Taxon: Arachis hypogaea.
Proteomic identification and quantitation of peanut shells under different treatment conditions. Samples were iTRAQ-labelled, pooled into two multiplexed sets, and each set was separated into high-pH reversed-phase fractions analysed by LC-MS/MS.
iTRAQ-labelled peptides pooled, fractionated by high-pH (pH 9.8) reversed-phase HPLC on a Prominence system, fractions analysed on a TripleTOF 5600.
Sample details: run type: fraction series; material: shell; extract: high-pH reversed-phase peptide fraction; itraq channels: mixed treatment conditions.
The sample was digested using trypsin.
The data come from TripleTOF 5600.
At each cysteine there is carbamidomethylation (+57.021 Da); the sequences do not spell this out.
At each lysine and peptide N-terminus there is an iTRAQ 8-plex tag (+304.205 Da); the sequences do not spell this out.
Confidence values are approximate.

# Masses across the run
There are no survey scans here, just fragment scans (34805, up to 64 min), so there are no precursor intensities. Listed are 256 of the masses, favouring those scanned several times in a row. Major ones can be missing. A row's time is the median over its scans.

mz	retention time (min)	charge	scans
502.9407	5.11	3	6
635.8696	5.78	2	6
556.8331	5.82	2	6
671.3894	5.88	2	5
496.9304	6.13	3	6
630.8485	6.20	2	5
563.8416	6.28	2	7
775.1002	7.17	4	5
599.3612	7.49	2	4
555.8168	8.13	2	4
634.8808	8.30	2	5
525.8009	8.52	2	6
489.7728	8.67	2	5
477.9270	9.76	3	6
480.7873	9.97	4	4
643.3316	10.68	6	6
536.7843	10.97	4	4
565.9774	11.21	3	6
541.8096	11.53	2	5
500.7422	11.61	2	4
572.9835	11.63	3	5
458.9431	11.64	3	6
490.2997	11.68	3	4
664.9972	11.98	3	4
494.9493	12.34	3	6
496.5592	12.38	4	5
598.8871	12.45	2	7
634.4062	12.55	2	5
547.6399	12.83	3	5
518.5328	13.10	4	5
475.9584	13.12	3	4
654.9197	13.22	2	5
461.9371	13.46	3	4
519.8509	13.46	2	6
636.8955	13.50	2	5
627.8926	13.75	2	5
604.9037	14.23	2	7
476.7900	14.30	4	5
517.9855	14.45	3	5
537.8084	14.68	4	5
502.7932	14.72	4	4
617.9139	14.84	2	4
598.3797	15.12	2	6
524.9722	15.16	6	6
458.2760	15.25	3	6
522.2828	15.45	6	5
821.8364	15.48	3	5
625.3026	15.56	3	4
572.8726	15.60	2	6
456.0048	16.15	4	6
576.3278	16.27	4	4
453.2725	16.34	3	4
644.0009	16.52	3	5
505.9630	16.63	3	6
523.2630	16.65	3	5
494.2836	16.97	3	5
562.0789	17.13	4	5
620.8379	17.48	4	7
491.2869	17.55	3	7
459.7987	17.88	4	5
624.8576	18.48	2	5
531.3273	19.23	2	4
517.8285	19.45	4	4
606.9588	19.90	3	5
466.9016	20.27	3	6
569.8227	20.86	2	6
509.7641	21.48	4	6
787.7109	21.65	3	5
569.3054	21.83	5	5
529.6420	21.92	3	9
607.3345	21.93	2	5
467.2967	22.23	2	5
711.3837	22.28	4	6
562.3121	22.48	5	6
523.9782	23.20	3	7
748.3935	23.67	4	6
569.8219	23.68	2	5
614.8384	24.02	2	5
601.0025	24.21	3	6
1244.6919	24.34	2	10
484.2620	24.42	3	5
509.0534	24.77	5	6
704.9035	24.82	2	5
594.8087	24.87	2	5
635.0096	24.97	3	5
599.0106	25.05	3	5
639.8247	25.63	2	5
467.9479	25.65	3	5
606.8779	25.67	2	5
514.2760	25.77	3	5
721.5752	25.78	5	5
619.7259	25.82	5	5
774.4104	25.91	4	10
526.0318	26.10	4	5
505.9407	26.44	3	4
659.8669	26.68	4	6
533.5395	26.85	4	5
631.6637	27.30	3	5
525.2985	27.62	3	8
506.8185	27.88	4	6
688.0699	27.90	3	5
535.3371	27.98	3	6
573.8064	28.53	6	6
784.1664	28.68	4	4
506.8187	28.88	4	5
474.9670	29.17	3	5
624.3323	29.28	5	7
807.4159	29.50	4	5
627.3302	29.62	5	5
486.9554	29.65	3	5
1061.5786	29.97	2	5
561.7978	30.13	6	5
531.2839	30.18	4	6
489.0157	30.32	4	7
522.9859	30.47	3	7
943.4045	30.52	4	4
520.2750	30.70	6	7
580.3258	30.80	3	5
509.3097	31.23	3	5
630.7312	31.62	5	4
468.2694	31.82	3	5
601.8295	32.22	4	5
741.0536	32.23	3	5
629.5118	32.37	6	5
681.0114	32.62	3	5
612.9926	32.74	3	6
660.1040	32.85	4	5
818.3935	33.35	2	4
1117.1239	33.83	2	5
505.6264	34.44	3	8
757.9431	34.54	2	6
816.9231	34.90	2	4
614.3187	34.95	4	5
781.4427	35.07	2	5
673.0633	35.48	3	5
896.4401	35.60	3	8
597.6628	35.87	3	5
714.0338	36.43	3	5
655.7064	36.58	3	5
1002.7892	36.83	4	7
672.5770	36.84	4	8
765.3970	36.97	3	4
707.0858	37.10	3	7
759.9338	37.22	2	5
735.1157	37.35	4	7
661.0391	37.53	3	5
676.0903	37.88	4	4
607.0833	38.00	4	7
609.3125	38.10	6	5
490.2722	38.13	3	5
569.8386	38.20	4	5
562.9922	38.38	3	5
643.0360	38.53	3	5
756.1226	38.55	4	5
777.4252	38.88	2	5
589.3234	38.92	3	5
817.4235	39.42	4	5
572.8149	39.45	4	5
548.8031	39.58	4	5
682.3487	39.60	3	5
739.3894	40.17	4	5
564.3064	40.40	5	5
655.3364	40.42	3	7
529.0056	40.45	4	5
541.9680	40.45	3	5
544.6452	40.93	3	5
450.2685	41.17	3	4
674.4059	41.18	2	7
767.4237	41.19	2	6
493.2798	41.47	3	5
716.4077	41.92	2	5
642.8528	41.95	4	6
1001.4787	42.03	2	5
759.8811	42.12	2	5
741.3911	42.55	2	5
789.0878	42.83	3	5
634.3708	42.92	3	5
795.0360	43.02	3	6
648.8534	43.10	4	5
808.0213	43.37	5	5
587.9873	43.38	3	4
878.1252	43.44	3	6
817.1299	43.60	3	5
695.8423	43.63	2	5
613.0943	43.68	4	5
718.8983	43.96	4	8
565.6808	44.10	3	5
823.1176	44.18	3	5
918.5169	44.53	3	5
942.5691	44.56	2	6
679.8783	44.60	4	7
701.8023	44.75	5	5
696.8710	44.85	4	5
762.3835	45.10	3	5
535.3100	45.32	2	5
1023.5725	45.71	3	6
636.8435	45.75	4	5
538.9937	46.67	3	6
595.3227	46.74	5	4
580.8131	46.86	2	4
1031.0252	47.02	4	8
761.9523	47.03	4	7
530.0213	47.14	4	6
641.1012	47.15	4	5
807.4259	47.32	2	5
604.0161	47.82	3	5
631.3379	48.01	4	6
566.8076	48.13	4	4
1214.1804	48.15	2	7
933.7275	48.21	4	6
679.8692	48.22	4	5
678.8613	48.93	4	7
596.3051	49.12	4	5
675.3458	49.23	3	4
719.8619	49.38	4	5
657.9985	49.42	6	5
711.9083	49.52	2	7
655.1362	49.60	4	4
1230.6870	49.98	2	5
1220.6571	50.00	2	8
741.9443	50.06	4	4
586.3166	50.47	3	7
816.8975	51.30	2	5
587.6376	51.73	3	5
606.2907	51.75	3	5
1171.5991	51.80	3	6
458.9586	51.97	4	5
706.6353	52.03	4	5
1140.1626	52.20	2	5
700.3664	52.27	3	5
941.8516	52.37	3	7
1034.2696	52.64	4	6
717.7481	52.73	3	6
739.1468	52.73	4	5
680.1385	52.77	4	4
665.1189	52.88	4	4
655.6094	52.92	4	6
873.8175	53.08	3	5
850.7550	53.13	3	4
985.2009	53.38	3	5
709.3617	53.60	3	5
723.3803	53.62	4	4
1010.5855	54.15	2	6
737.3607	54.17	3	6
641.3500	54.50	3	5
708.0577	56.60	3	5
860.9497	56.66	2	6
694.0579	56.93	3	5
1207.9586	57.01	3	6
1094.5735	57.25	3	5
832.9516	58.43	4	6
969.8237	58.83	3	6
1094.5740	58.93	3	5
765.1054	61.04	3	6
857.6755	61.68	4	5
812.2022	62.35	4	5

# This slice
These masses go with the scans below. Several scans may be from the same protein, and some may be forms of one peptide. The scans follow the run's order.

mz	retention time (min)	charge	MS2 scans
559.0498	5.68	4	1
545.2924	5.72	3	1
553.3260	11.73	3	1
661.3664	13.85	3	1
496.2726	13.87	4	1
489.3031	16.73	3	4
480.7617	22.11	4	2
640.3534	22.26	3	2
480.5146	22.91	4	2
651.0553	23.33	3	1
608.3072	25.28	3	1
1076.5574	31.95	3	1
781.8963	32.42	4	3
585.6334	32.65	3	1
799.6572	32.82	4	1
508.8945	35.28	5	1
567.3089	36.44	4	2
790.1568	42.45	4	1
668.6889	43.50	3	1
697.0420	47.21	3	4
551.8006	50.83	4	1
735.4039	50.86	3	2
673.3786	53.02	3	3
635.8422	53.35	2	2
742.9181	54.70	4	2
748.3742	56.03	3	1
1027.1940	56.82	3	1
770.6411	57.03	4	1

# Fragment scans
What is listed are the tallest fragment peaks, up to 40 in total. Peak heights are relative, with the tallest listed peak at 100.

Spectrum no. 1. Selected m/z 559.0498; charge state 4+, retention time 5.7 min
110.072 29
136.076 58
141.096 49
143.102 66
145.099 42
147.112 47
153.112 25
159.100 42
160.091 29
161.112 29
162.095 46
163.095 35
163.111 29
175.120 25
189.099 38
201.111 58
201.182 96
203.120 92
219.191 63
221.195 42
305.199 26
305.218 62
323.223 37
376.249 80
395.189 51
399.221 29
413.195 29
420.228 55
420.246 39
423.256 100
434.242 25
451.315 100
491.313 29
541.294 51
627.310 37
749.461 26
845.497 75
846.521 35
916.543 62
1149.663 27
Fragment ions: none made
Leading candidate: not identified

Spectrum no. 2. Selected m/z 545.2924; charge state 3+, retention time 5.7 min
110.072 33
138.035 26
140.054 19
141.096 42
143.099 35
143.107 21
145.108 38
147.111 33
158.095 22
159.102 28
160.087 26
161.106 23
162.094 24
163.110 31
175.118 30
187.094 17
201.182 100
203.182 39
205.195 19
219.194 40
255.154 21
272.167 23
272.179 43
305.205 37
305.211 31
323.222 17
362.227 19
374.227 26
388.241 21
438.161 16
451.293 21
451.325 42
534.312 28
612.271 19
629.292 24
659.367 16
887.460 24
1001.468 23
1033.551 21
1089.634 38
Fragment ions: y1 +R = 175.12, y2 +P = 272.17, y5 +NNE = 629.29, y9 = 1001.47, b2 +TQ = 534.31, y5-17 = 612.27, tag ion = 305.21
Leading candidate: TQVDSAVNNEPR
Posterior probability: 55%
Also possible: none
Protein: peroxidase (Ahy_B04g071400, A0A444ZKN7), if the peptide is right

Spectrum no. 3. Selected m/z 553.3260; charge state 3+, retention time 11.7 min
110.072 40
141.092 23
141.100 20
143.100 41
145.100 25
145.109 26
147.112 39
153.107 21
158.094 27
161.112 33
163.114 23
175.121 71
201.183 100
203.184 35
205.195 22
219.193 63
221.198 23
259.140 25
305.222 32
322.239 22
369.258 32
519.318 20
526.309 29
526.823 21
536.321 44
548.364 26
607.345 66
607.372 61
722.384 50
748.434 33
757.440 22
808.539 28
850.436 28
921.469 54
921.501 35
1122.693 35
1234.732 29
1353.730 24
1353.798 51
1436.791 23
Fragment ions: y1 +R = 175.12, y4 +LFT = 536.32, y5 +A = 607.35, y6 +D = 722.38, y7 +Q = 850.44, y8 +A = 921.47, b1^2+ +K = 369.26, b2 +A = 808.54, b5 +QDA = 1122.69, y1-17 = 158.09, y2-17 = 259.14
Leading candidate: KAQDALFTR
Posterior probability: 99%
Also possible: none
Protein: Fructose-bisphosphate aldolase (Ahy_B06g083092, A0A444YP93)

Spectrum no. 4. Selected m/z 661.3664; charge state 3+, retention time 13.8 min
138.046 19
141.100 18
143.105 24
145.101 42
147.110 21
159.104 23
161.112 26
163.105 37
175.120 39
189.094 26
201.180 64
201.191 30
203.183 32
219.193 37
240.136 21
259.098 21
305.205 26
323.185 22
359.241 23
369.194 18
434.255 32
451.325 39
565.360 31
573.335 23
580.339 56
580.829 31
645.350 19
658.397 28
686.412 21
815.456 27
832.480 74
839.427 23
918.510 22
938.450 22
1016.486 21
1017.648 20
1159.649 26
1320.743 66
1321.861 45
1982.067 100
Fragment ions: y1 +K = 451.33, y2 +N = 565.36, b1 +E = 434.26, b4 +RIE = 832.48, b7 +VLD = 1159.65, b7^2+ = 580.34, b2-17 = 573.34, b3-17 = 686.41, b4-17 = 815.46
Leading candidate: ERIEVLDEENK
Posterior probability: 99%
Also possible: none
Protein: Bet v I/Major latex protein domain-containing protein (Ahy_A07g031750, A0A445C4Y7)

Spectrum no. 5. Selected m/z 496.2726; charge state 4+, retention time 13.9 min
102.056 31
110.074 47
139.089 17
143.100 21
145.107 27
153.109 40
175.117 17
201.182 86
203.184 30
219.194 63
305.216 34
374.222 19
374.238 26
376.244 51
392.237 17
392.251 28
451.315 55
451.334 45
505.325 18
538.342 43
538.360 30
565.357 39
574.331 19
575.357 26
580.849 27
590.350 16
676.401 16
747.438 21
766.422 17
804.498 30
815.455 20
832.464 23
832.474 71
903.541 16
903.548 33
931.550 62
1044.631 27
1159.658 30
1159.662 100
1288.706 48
The same neutral mass as scan 4, at another charge and at about the same time. Shared peaks include scan 4's b4, b7, y1 and y2.
Fragment ions: y1 +K = 451.32, y2 +N = 565.36, b2 +ER = 590.35, b4 +IE = 832.47, b5 +V = 931.55, b6 +L = 1044.63, b7 +D = 1159.66, b8 +E = 1288.71, y3-18 = 676.40, y10-17^2+ = 766.42, b4-17 = 815.46, a5 = 903.55, imm E = 102.06
Leading candidate: ERIEVLDEENK
Posterior probability: 99%
Also possible: none
Protein: Bet v I/Major latex protein domain-containing protein (Ahy_A07g031750, A0A445C4Y7)

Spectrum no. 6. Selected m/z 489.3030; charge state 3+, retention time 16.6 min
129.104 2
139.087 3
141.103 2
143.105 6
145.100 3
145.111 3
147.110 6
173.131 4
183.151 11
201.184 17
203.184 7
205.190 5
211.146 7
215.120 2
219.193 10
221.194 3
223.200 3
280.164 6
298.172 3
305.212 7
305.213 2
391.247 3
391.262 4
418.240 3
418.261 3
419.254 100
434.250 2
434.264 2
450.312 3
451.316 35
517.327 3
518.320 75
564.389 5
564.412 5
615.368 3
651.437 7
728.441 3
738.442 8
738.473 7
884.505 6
Fragment ions: y1 +K = 451.32, y2 +I = 564.41, y3 +S = 651.44, y4 +S = 738.47, b1 +N = 419.25, b2 +V = 518.32, b3 +P = 615.37, b6-18 = 884.51, a1 = 391.26, tag ion = 305.21
Leading candidate: NVPLSSIK
Posterior probability: 99%
Also possible: none
Protein: Acetyltransferase component of pyruvate dehydrogenase complex (Ahy_B09g095838, A0A444XGN0)

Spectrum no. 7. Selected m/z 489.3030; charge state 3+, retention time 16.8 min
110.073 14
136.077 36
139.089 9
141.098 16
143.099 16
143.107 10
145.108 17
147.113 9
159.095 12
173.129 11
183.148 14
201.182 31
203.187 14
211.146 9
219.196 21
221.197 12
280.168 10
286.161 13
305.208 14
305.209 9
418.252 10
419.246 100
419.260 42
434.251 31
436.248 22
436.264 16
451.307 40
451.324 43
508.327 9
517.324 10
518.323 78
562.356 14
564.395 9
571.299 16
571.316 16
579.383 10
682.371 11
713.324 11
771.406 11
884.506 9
The same precursor as scan 6 and at about the same time. Recurring here: scan 6's b1, b2 and y1.
Fragment ions: y1 +K = 451.32, y2 +I = 564.40, b1 +N = 419.26, b2 +V = 518.32, b6-18 = 884.51
Leading candidate: NVPLSSIK
Posterior probability: 95%
Also possible: none
Protein: Acetyltransferase component of pyruvate dehydrogenase complex (Ahy_B09g095838, A0A444XGN0)

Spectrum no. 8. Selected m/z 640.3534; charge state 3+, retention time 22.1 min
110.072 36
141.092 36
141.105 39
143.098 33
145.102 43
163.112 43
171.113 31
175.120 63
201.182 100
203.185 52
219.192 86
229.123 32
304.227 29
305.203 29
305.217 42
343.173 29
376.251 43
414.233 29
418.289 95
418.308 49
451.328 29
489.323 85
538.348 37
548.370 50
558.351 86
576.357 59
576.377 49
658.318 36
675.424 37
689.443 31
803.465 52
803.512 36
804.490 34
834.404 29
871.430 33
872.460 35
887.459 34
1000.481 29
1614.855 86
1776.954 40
Fragment ions: y1 +R = 175.12, b1 +L = 418.29, b3 +AS = 576.36, b4 +I = 689.44, y5-17 = 658.32, y7-17 = 871.43, y8-17 = 1000.48, b3-18 = 558.35, a3 = 548.37, int. SINV = 414.23
Leading candidate: LASINVENVETNRR
Posterior probability: 90%
Also possible: none
Protein: Fructose-bisphosphate aldolase (Ahy_B06g083092, A0A444YP93)

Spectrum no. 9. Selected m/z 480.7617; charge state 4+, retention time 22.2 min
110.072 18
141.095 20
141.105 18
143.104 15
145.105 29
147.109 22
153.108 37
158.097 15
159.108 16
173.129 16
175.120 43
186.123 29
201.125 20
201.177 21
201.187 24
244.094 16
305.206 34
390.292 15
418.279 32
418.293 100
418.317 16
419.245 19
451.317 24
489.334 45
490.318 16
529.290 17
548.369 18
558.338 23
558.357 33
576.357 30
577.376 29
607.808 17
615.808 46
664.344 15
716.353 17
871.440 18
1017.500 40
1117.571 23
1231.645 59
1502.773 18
Fragment ions: y1 +R = 175.12, y8 = 1017.50, y10^2+ +NV = 615.81, b1 +L = 418.29, b2 +A = 489.33, b3 +S = 576.36, y4-17 = 529.29, y7-17 = 871.44, b3-18 = 558.36, a1 = 390.29, a3 = 548.37
Leading candidate: LASINVENVETNRR via the M+1 peak
Posterior probability: 45%
Also possible: LASIN(deam)VENVETNRR 5%
A deamidated peptide is hard to tell from a heavier isotope of the unmodified one.
Protein: Fructose-bisphosphate aldolase (Ahy_B06g083092, A0A444YP93), if the peptide is right

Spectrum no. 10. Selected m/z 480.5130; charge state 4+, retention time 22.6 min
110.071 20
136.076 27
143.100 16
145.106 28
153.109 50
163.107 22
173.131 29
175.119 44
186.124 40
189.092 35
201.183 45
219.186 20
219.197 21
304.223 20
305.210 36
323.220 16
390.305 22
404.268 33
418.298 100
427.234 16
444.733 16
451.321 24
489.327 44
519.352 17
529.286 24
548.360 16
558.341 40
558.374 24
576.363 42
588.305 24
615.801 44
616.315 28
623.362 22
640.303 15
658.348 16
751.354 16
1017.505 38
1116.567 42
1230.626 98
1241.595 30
The same neutral mass as scan 8, in a different charge state and at about the same time. Shared peaks include scan 8's b1, b3 and y1.
Fragment ions: y1 +R = 175.12, y7^2+ = 444.73, y8 +E = 1017.51, y9 +V = 1116.57, y10 +N = 1230.63, y10^2+ = 615.80, b1 +L = 418.30, b2 +A = 489.33, b3 +S = 576.36, y4-17 = 529.29, a1 = 390.31, a3 = 548.36, tag ion = 305.21
Leading candidate: LASINVENVETNRR
Posterior probability: 99%
Also possible: none
Protein: Fructose-bisphosphate aldolase (Ahy_B06g083092, A0A444YP93)

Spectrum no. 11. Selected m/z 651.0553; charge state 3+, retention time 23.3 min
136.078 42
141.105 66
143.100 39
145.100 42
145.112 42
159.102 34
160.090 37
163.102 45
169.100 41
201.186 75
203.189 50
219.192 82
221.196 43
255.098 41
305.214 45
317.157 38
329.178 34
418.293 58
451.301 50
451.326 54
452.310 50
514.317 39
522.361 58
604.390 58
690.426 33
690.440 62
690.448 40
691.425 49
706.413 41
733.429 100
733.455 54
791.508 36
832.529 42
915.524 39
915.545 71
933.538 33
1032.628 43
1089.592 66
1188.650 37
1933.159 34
Fragment ions: y1 +K = 451.33, y2 +A = 522.36, y4 +PA = 690.45, y5 +T = 791.51, b1 +L = 418.29, b3 +SV = 604.39, b4 +E = 733.43, b6 +VT = 933.54, b7 +V = 1032.63, b6-18 = 915.55, tag ion = 305.21
Leading candidate: LSVEVTVQTPAAK
Posterior probability: 99%
Also possible: none
Protein: Bet v I/Major latex protein domain-containing protein (Ahy_A07g031745, A0A445C4W0)

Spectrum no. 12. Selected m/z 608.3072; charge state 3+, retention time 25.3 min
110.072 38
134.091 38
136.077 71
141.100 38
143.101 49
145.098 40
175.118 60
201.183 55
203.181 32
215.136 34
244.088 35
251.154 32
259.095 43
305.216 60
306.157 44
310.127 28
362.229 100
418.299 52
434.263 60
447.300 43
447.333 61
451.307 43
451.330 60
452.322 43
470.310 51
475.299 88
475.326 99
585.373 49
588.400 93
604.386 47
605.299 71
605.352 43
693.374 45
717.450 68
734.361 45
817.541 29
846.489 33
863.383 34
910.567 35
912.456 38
Fragment ions: y1 +R = 175.12, y2 +M = 306.16, y5 +GLE = 605.30, y6 +E = 734.36, y7 +E = 863.38, b1 +G = 362.23, b2 +I = 475.33, b3 +I = 588.40, b4 +E = 717.45, b5 +E = 846.49
Leading candidate: GIIEENEEGLEMR
Posterior probability: 99%
Also possible: none
Protein: Glycosyltransferase (Ahy_A02g009525, A0A445EHA2)

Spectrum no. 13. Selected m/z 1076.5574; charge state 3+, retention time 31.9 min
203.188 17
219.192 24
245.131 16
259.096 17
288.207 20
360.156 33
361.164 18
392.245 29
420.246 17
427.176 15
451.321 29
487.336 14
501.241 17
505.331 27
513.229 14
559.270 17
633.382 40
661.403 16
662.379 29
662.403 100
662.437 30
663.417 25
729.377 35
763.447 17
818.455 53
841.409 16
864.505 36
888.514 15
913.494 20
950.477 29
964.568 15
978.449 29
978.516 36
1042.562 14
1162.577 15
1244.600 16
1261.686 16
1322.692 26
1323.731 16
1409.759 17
Fragment ions: y1 +K = 451.32, y3 +PN = 662.40, y4 +T = 763.45, y5 +T = 864.51, y10 = 1409.76, b1 +S = 392.25, b2 +L = 505.33, b3 +Q = 633.38, b5 +AN = 818.46, b6 +C = 978.52, b8 +PS = 1162.58, int. PFD = 360.16, int. PSVGGD = 513.23
Leading candidate: SLQANCPSVGGDTNLSPFDVTTPNK
Posterior probability: 90%
Also possible: none
Protein: peroxidase (Ahy_B04g071400, A0A444ZKN7)

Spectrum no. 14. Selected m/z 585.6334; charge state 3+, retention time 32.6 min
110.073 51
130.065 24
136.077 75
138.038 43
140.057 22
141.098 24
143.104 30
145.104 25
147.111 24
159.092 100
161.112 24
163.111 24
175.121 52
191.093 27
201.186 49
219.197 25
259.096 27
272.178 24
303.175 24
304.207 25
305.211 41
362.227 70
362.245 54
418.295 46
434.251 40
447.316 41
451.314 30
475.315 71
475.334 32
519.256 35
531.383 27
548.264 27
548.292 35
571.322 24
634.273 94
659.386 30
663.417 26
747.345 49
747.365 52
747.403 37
Fragment ions: y1 +R = 175.12, y2 +Q = 303.18, y4 +SE = 519.26, y5 +D = 634.27, y6 +I = 747.37, b2 +GI = 475.32, a2 = 447.32, imm Y = 136.08, imm W = 159.09, tag ion = 305.21
Leading candidate: GIPSYWIDSEQR
Posterior probability: 99%
Also possible: none
Protein: 4-hydroxy-3-methylbut-2-enyl diphosphate reductase (Ahy_B03g068148, A0A445A8U5)

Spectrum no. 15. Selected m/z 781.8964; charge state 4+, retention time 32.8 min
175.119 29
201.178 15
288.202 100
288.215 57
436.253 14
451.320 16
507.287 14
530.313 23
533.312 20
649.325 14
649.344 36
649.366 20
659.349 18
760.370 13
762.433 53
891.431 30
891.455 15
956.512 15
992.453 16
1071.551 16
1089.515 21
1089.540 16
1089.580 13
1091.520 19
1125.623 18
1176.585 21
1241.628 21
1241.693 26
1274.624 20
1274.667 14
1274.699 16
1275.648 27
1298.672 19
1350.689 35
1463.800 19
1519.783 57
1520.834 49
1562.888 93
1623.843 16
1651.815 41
Fragment ions: y1 +R = 175.12, y5 = 530.31, y6 +E = 659.35, y8 +MT = 891.43, y10 +PT = 1089.54, y11 +S = 1176.59, b4 = 649.34, b5 +L = 762.43, b10 = 1350.69, b11 +I = 1463.80, b13 +GM = 1651.82, a13 = 1623.84
Leading candidate: SAADLPPHQEIGMPSLSPTMTEGNIAR
Posterior probability: 90%
Also possible: none
Protein: Acetyltransferase component of pyruvate dehydrogenase complex (Ahy_B09g095838, A0A444XGN0)

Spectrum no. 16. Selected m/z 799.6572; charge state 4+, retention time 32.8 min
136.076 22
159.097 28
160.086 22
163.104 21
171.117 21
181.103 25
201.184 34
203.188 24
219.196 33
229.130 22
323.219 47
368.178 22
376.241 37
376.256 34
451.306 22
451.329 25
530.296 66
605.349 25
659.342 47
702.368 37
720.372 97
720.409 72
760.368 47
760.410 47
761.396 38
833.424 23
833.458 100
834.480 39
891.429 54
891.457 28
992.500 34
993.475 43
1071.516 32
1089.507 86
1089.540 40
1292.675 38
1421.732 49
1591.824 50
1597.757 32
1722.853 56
Compared with scan 15, this peptide measures about 71.04 Da heavier. Recurring here: scan 15's y6, y8 and y10. Moved by the same mass: scan 15's b4 to 720.37 (b5 here), b5 to 833.46 (b6 here), b10 to 1421.73 (b11 here), b13 to 1722.85 (b14 here).
Fragment ions: y5 = 530.30, y6 +E = 659.34, y8 +MT = 891.43, y9 +T = 992.50, y10 +P = 1089.54, b1 +A = 376.26, b4 +SAA = 605.35, b5 +D = 720.37, b6 +L = 833.46, b10 = 1292.68, b11 +E = 1421.73, b13 +IG = 1591.82, b14 +M = 1722.85, y2-17 = 229.13, y10-18 = 1071.52, b5-18 = 702.37
Leading candidate: ASAADLPPHQEIGMPSLSPTMTEGNIAR
Posterior probability: 90%
Also possible: none
Protein: Acetyltransferase component of pyruvate dehydrogenase complex (Ahy_B09g095838, A0A444XGN0)

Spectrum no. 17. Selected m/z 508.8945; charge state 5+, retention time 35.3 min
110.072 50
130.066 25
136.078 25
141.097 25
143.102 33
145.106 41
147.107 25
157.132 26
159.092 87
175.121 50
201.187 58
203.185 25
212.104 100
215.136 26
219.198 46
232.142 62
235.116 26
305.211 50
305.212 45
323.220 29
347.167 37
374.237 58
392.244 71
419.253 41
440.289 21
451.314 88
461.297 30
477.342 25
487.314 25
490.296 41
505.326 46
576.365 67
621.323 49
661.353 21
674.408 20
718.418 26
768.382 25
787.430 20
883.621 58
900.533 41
Fragment ions: y1 +K = 451.31, y2 +K = 883.62, b1 +S = 392.24, b2 +L = 505.33, b3 +A = 576.37, b6 +PNI = 900.53, b2-18 = 487.31, a2 = 477.34, imm W = 159.09, tag ion = 305.21
Leading candidate: SLAPNIWELDDVKK
Posterior probability: 80%
Also possible: none
Protein: DNA replication licensing factor MCM4 (Ahy_A03g016326, A0A445E2W4), if the peptide is right

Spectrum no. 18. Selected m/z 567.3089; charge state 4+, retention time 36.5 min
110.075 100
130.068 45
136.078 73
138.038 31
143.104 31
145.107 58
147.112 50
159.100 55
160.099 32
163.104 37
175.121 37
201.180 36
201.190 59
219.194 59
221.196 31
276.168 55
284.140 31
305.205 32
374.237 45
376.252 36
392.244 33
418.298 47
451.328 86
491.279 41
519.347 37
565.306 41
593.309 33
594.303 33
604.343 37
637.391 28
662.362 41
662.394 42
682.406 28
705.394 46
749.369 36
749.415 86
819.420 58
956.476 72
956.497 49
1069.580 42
Fragment ions: y1 +R = 175.12, y4 +NIY = 565.31, y5 +P = 662.36, b3 +WVD = 705.39, b4 +N = 819.42, b5 +H = 956.50, b6 +L = 1069.58, imm Y = 136.08
Leading candidate: WVDNHLVHVLSPNIYR
Posterior probability: 70%
Also possible: none
Protein: Prostaglandin E synthase 2 (Ahy_A07g034715, A0A445CCL8), if the peptide is right

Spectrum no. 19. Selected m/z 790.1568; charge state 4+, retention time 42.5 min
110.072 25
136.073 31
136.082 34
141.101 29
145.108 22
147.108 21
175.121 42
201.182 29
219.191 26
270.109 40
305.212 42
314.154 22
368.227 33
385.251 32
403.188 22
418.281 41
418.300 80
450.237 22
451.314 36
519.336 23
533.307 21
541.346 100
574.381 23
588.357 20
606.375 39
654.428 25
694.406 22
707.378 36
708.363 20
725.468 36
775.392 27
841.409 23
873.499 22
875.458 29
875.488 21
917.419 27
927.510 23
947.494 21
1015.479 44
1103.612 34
Fragment ions: y1 +R = 175.12, y3 +PI = 385.25, y5 +GV = 541.35, y6 +L = 654.43, y7 +A = 725.47, y9 +SD = 927.51, b4 = 707.38, y3-17 = 368.23, b16-17^2+ = 1015.48, imm H = 110.07, tag ion = 305.21
Leading candidate: SSVEPM(ox)GEESDHVQITALSDALGVPIR
Posterior probability: 75%
Also possible: SSVEP(ox)MGEESDHVQITALSDALGVPIR 5%; SSVEPMGEESDH(ox)VQITALSDALGVPIR 5%
Localization is not certain.
Protein: Ubiquitin thioesterase (Ahy_A10g050997, A0A445BB38)

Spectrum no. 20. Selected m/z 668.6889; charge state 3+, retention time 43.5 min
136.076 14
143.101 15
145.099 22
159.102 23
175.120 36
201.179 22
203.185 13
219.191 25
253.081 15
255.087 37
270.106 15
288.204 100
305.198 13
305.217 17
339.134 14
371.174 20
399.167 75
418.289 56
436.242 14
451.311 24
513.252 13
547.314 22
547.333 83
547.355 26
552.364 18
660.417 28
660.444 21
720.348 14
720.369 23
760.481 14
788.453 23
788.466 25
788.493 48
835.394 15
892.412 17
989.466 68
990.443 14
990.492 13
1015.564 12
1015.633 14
Fragment ions: y1 +R = 175.12, y2 +I = 288.20, y6 = 720.37, y7 +D = 835.39, y8 +G = 892.41, y9 +P = 989.47, b1 +L = 418.29, b2 +E = 547.33, b3 +L = 660.42, b4 +Q = 788.49, a4 = 760.48, int. PGD = 270.11
Leading candidate: LELQLNPGDSVMDIR
Posterior probability: 99%
Also possible: none
Protein: Clustered mitochondria protein homolog (Ahy_A08g040321, A0A445BZL8)

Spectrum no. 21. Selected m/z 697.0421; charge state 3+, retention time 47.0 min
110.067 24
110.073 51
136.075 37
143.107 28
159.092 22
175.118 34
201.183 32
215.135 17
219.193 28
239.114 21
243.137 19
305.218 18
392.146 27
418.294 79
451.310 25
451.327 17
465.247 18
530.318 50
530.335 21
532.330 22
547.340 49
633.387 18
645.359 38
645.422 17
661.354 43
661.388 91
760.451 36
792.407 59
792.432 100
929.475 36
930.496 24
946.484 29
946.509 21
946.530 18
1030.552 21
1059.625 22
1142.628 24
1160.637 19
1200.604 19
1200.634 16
Fragment ions: y1 +R = 175.12, y4 +EIL = 530.34, y5 +D = 645.36, y6 +F = 792.43, y7 +H = 929.48, y7^2+ = 465.25, y8 +T = 1030.55, y10 +GL = 1200.63, b1 +I = 418.29, b2 +E = 547.34, b3 +N = 661.39, b4 +V = 760.45, b6 +EG = 946.51, b8 +LT = 1160.64, b8-18 = 1142.63, a3 = 633.39, int. TH = 239.11, int. FDE = 392.15, imm H = 110.07
Leading candidate: IENVEGLTHFDEILR
Posterior probability: 99%
Also possible: none
Protein: Pyruvate kinase (Ahy_A02g005572, A0A445E7K7)

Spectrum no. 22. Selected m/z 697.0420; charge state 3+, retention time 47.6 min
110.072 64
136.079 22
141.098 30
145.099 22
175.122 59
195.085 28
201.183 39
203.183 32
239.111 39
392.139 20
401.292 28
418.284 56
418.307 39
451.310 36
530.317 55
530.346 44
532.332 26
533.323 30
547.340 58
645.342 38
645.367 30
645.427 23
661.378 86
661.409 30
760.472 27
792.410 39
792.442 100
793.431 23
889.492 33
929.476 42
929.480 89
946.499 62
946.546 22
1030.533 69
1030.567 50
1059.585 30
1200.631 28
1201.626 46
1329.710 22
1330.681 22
The same precursor as scan 21. Shared peaks include that scan's b2, b3, b6, y1, y5, y7, y8 and y10.
Fragment ions: y1 +R = 175.12, y3 +IL = 401.29, y5 +DE = 645.37, y6 +F = 792.41, y7 +H = 929.48, y8 +T = 1030.53, y10 +GL = 1200.63, b2 +IE = 547.34, b3 +N = 661.38, b5 +VE = 889.49, b6 +G = 946.50, b7 +L = 1059.59, int. TH = 239.11, imm H = 110.07
Leading candidate: IENVEGLTHFDEILR
Posterior probability: 99%
Also possible: none
Protein: Pyruvate kinase (Ahy_A02g005572, A0A445E7K7)

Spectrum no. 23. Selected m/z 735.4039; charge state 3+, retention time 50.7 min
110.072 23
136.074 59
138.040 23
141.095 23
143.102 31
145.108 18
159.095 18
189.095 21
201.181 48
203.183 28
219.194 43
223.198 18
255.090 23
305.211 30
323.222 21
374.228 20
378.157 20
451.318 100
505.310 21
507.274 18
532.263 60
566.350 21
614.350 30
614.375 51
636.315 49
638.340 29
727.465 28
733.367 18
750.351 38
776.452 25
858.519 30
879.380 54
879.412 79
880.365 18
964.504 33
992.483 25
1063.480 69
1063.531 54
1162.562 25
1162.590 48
Fragment ions: y1 +K = 451.32, y2 +Y = 614.38, y3 +L = 727.47, y4 +M = 858.52, b3 +SED = 636.32, b4 +N = 750.35, b5 +E = 879.41, b6 +I = 992.48, b7 +A = 1063.53, b8 +V = 1162.59, y11-17^2+ = 776.45, imm Y = 136.07, tag ion = 305.21
Leading candidate: SEDNEIAVIAMLYK
Posterior probability: 99%
Also possible: none
Protein: Alpha-carbonic anhydrase domain-containing protein (Ahy_A02g005624, A0A445E7P8)

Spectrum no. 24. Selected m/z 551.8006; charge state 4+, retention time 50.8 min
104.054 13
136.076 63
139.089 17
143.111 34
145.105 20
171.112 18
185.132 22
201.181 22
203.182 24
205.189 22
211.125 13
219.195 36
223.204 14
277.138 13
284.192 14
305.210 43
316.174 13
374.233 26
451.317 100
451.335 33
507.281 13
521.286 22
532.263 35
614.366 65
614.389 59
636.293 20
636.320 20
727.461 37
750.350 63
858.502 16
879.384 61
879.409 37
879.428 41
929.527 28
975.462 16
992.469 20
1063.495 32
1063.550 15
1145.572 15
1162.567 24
Same neutral mass as scan 23, in a different charge state and at about the same time. Shared peaks include scan 23's b4, b5, b6, b8, y1, y2, y3 and y4.
Fragment ions: y1 +K = 451.32, y2 +Y = 614.39, y3 +L = 727.46, y4 +M = 858.50, y5 +A = 929.53, b2 +SE = 521.29, b3 +D = 636.32, b4 +N = 750.35, b5 +E = 879.41, b6 +I = 992.47, b8 +AV = 1162.57, b6-17 = 975.46, b8-17 = 1145.57, int. AV = 171.11, imm M = 104.05, imm Y = 136.08, tag ion = 305.21
Leading candidate: SEDNEIAVIAMLYK
Posterior probability: 99%
Also possible: none
Protein: Alpha-carbonic anhydrase domain-containing protein (Ahy_A02g005624, A0A445E7P8)

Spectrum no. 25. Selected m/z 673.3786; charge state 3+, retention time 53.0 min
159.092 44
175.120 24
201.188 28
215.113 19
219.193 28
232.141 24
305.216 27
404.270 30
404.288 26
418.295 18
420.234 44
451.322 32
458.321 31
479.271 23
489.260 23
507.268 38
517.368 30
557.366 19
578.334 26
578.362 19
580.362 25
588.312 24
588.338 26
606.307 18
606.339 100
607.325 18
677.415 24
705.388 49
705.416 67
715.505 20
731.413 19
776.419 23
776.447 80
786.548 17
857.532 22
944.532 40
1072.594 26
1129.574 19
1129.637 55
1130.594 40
Fragment ions: y1 +R = 175.12, y2 +G = 232.14, y5 +VLL = 557.37, y8 +SWN = 944.53, y10 +GA = 1072.59, b1 +D = 420.23, b2 +S = 507.27, b3 +V = 606.34, b4 +V = 705.42, b5 +A = 776.45, y2-17 = 215.11, b2-18 = 489.26, b3-18 = 588.34, a2 = 479.27, a3 = 578.33, a4 = 677.42, imm W = 159.09, tag ion = 305.22
Leading candidate: DSVVALGGASWNVLLGR
Posterior probability: 99%
Also possible: none
Protein: peroxidase (Ahy_B04g071400, A0A444ZKN7)

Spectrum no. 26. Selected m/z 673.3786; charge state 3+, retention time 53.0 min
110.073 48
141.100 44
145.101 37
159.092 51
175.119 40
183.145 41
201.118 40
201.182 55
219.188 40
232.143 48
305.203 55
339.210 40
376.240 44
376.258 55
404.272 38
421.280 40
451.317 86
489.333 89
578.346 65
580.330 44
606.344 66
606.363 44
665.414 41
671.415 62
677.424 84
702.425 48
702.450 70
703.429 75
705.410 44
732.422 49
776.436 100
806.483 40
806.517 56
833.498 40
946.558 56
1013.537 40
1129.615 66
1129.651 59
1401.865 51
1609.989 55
Same precursor as scan 25 and at about the same time. Recurring here: scan 25's b3, b4, b5, y1 and y2.
Fragment ions: y1 +R = 175.12, y2 +G = 232.14, y6 = 671.42, y11 = 1129.62, b3 +DSV = 606.34, b4 +V = 705.41, b5 +A = 776.44, b7 +LG = 946.56, a3 = 578.35, imm W = 159.09
Leading candidate: DSVVALGGASWNVLLGR
Posterior probability: 99%
Also possible: none
Protein: peroxidase (Ahy_B04g071400, A0A444ZKN7)

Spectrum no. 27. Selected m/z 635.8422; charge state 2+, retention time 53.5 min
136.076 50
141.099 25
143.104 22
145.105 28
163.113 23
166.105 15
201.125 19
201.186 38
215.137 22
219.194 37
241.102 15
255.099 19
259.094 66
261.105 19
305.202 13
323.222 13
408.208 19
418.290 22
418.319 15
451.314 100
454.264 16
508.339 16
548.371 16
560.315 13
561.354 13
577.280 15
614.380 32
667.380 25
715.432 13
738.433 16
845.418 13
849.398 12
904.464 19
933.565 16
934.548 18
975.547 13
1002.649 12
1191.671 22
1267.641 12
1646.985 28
Fragment ions: none made
Leading candidate: not identified

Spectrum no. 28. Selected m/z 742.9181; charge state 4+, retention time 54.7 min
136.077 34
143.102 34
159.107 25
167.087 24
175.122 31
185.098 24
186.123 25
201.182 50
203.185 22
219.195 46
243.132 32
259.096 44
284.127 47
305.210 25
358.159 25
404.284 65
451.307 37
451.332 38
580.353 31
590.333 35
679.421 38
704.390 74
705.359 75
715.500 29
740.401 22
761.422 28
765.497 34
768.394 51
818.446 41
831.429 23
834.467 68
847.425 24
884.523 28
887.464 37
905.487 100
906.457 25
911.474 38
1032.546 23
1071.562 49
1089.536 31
Fragment ions: y1 +R = 175.12, y4 +GTK = 765.50, y10^2+ = 704.39, y12^2+ +FI = 834.47, b1 +V = 404.28, b4 +ADD = 705.36, b5 +L = 818.45, b6 +S = 905.49, b6-18 = 887.46, b8-18 = 1071.56, int. IDE = 358.16, tag ion = 305.21
Leading candidate: VADDLSPSIVFIDEIDAVGTKR
Posterior probability: 90%
Also possible: none
Protein: AAA+ ATPase domain-containing protein (Ahy_A06g027839, A0A445CPZ1)

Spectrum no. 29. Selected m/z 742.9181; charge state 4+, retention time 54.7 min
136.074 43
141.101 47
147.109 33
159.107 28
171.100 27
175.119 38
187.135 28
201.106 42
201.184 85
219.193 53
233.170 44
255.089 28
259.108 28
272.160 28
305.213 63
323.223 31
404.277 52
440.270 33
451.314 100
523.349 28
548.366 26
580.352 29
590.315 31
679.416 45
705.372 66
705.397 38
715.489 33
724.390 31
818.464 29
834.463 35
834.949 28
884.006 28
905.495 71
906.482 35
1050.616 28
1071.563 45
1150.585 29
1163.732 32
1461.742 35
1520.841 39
The same precursor as scan 28 and at about the same time. Shared peaks include that scan's b1, b4, b5, b6, y1 and y12^2+.
Fragment ions: y1 +R = 175.12, y7 = 1050.62, y11 = 1520.84, y12^2+ +F = 834.46, y13^2+ +V = 884.01, b1 +V = 404.28, b4 +ADD = 705.37, b5 +L = 818.46, b6 +S = 905.50, b8-18 = 1071.56, tag ion = 305.21
Leading candidate: VADDLSPSIVFIDEIDAVGTKR
Posterior probability: 90%
Also possible: none
Protein: AAA+ ATPase domain-containing protein (Ahy_A06g027839, A0A445CPZ1)

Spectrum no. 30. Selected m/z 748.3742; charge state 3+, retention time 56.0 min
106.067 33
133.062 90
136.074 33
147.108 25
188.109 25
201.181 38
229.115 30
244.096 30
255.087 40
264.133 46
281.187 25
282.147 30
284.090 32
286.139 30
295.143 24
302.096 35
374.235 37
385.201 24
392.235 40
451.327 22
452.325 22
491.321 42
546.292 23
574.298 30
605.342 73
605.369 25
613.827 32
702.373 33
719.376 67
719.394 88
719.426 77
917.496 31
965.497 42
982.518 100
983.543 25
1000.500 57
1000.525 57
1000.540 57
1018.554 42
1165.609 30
Fragment ions: y1 +N = 133.06, b2 +SV = 491.32, b4 +NN = 719.39, b6 +PT = 917.50, b7 +T = 1018.55, b8 +F = 1165.61, y2-18 = 244.10, y3-17 = 302.10, b4-17 = 702.37, b7-18 = 1000.54, int. VAD = 286.14, int. PTTFV = 546.29
Leading candidate: SVNNPTTFVVADLFDGEN
Posterior probability: 90%
Also possible: none
Protein: NADP-dependent oxidoreductase domain-containing protein (Ahy_B07g088907, A0A444YFV7)

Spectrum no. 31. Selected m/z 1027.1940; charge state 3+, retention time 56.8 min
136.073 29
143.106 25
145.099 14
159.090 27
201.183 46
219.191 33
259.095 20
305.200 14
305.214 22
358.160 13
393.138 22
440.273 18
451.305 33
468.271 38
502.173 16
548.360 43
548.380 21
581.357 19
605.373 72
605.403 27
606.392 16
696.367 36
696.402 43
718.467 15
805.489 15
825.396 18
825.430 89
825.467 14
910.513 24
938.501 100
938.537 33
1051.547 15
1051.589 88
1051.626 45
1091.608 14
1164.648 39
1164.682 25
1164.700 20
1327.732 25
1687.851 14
Fragment ions: y2 +PK = 548.38, y3 +G = 605.40, y4 +L = 718.47, y8 = 1091.61, b1 +Y = 468.27, b2 +L = 581.36, b4 +DE = 825.43, b5 +L = 938.50, b6 +I = 1051.59, b7 +L = 1164.68, b8 +Y = 1327.73, b11 +DNM = 1687.85, a1 = 440.27, a5 = 910.51, int. LDE = 358.16, int. YDN = 393.14, imm Y = 136.07, imm W = 159.09, tag ion = 305.21
Leading candidate: YLDELILYDNMWDDGNSLGPK
Posterior probability: 99%
Also possible: none
Protein: Proteasome subunit beta (Ahy_A05g025710, A0A445D987)

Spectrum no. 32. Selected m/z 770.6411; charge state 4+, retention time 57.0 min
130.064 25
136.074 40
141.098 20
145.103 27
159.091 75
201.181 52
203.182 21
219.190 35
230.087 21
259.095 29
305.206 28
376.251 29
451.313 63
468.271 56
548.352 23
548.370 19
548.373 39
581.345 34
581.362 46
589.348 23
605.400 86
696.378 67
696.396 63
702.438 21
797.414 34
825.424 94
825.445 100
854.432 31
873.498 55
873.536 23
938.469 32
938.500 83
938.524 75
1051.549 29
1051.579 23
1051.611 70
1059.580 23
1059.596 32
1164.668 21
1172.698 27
The same neutral mass as scan 31, in a different charge state and at about the same time. Shared peaks include that scan's b1, b2, b4, b6, b7, y2 and y3.
Fragment ions: y1 +K = 451.31, y2 +P = 548.37, y3 +G = 605.40, b1 +Y = 468.27, b2 +L = 581.36, b3 +D = 696.38, b4 +E = 825.42, b5 +L = 938.52, b6 +I = 1051.61, b7 +L = 1164.67, imm Y = 136.07, imm W = 159.09
Leading candidate: YLDELILYDNMWDDGNSLGPK
Posterior probability: 99%
Also possible: none
Protein: Proteasome subunit beta (Ahy_A05g025710, A0A445D987)

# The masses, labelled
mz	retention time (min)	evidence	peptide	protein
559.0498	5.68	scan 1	unlabelled	-
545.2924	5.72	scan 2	TQVDSAVNNEPR (uncertain)	peroxidase (A0A444ZKN7), if the peptide is right
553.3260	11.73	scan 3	KAQDALFTR	Fructose-bisphosphate aldolase (A0A444YP93)
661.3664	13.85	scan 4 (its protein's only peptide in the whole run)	ERIEVLDEENK	Bet v I/Major latex protein domain-containing protein (A0A445C4Y7) (rests on one peptide)
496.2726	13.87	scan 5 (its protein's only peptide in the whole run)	ERIEVLDEENK	Bet v I/Major latex protein domain-containing protein (A0A445C4Y7) (rests on one peptide)
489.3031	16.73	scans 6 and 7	NVPLSSIK	Acetyltransferase component of pyruvate dehydrogenase complex (A0A444XGN0)
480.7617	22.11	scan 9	LASINVENVETNRR via the M+1 peak (only a guess)	Fructose-bisphosphate aldolase (A0A444YP93), if the peptide is right
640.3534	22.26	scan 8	LASINVENVETNRR	Fructose-bisphosphate aldolase (A0A444YP93)
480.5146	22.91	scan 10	LASINVENVETNRR	Fructose-bisphosphate aldolase (A0A444YP93)
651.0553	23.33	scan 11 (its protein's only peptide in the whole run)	LSVEVTVQTPAAK	Bet v I/Major latex protein domain-containing protein (A0A445C4W0) (rests on one peptide)
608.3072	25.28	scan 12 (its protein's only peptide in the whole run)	GIIEENEEGLEMR	Glycosyltransferase (A0A445EHA2) (rests on one peptide)
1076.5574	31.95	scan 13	SLQANCPSVGGDTNLSPFDVTTPNK	peroxidase (A0A444ZKN7)
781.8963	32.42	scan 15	SAADLPPHQEIGMPSLSPTMTEGNIAR	Acetyltransferase component of pyruvate dehydrogenase complex (A0A444XGN0)
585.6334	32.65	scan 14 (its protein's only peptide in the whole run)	GIPSYWIDSEQR	4-hydroxy-3-methylbut-2-enyl diphosphate reductase (A0A445A8U5) (rests on one peptide)
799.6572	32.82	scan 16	ASAADLPPHQEIGMPSLSPTMTEGNIAR	Acetyltransferase component of pyruvate dehydrogenase complex (A0A444XGN0)
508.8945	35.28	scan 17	SLAPNIWELDDVKK (uncertain)	DNA replication licensing factor MCM4 (A0A445E2W4), if the peptide is right
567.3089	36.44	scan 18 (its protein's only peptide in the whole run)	WVDNHLVHVLSPNIYR (uncertain)	Prostaglandin E synthase 2 (A0A445CCL8), if the peptide is right (rests on one peptide)
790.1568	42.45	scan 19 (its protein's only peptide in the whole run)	SSVEPM(ox)GEESDHVQITALSDALGVPIR (site uncertain)	Ubiquitin thioesterase (A0A445BB38) (rests on one peptide)
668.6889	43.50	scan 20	LELQLNPGDSVMDIR	Clustered mitochondria protein homolog (A0A445BZL8)
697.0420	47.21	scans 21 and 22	IENVEGLTHFDEILR	Pyruvate kinase (A0A445E7K7)
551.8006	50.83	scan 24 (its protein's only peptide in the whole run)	SEDNEIAVIAMLYK	Alpha-carbonic anhydrase domain-containing protein (A0A445E7P8) (rests on one peptide)
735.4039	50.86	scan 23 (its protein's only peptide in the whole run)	SEDNEIAVIAMLYK	Alpha-carbonic anhydrase domain-containing protein (A0A445E7P8) (rests on one peptide)
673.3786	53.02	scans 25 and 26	DSVVALGGASWNVLLGR	peroxidase (A0A444ZKN7)
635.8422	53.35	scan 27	unlabelled	-
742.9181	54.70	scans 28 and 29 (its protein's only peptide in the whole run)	VADDLSPSIVFIDEIDAVGTKR	AAA+ ATPase domain-containing protein (A0A445CPZ1) (rests on one peptide)
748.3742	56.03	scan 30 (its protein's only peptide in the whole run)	SVNNPTTFVVADLFDGEN	NADP-dependent oxidoreductase domain-containing protein (A0A444YFV7) (rests on one peptide)
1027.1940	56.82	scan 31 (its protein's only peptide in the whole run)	YLDELILYDNMWDDGNSLGPK	Proteasome subunit beta (A0A445D987) (rests on one peptide)
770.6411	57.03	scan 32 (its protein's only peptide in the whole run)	YLDELILYDNMWDDGNSLGPK	Proteasome subunit beta (A0A445D987) (rests on one peptide)

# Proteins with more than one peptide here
- Scans 3, 8 and 10: 2 peptides of Fructose-bisphosphate aldolase (Ahy_B06g083092, A0A444YP93). These scans cover residues 40-53 and 317-325 of its 358 residues. Scan 9 may belong here too.
- Scans 6, 7, 15 and 16: 3 peptides of Acetyltransferase component of pyruvate dehydrogenase complex (Ahy_B09g095838, A0A444XGN0). These scans cover residues 106-133 and 266-273 of its 543 residues.
- Scans 13, 25 and 26: 2 peptides of peroxidase (Ahy_B04g071400, A0A444ZKN7). These scans cover residues 116-132 and 205-229 of its 589 residues. Scan 2 may belong here too.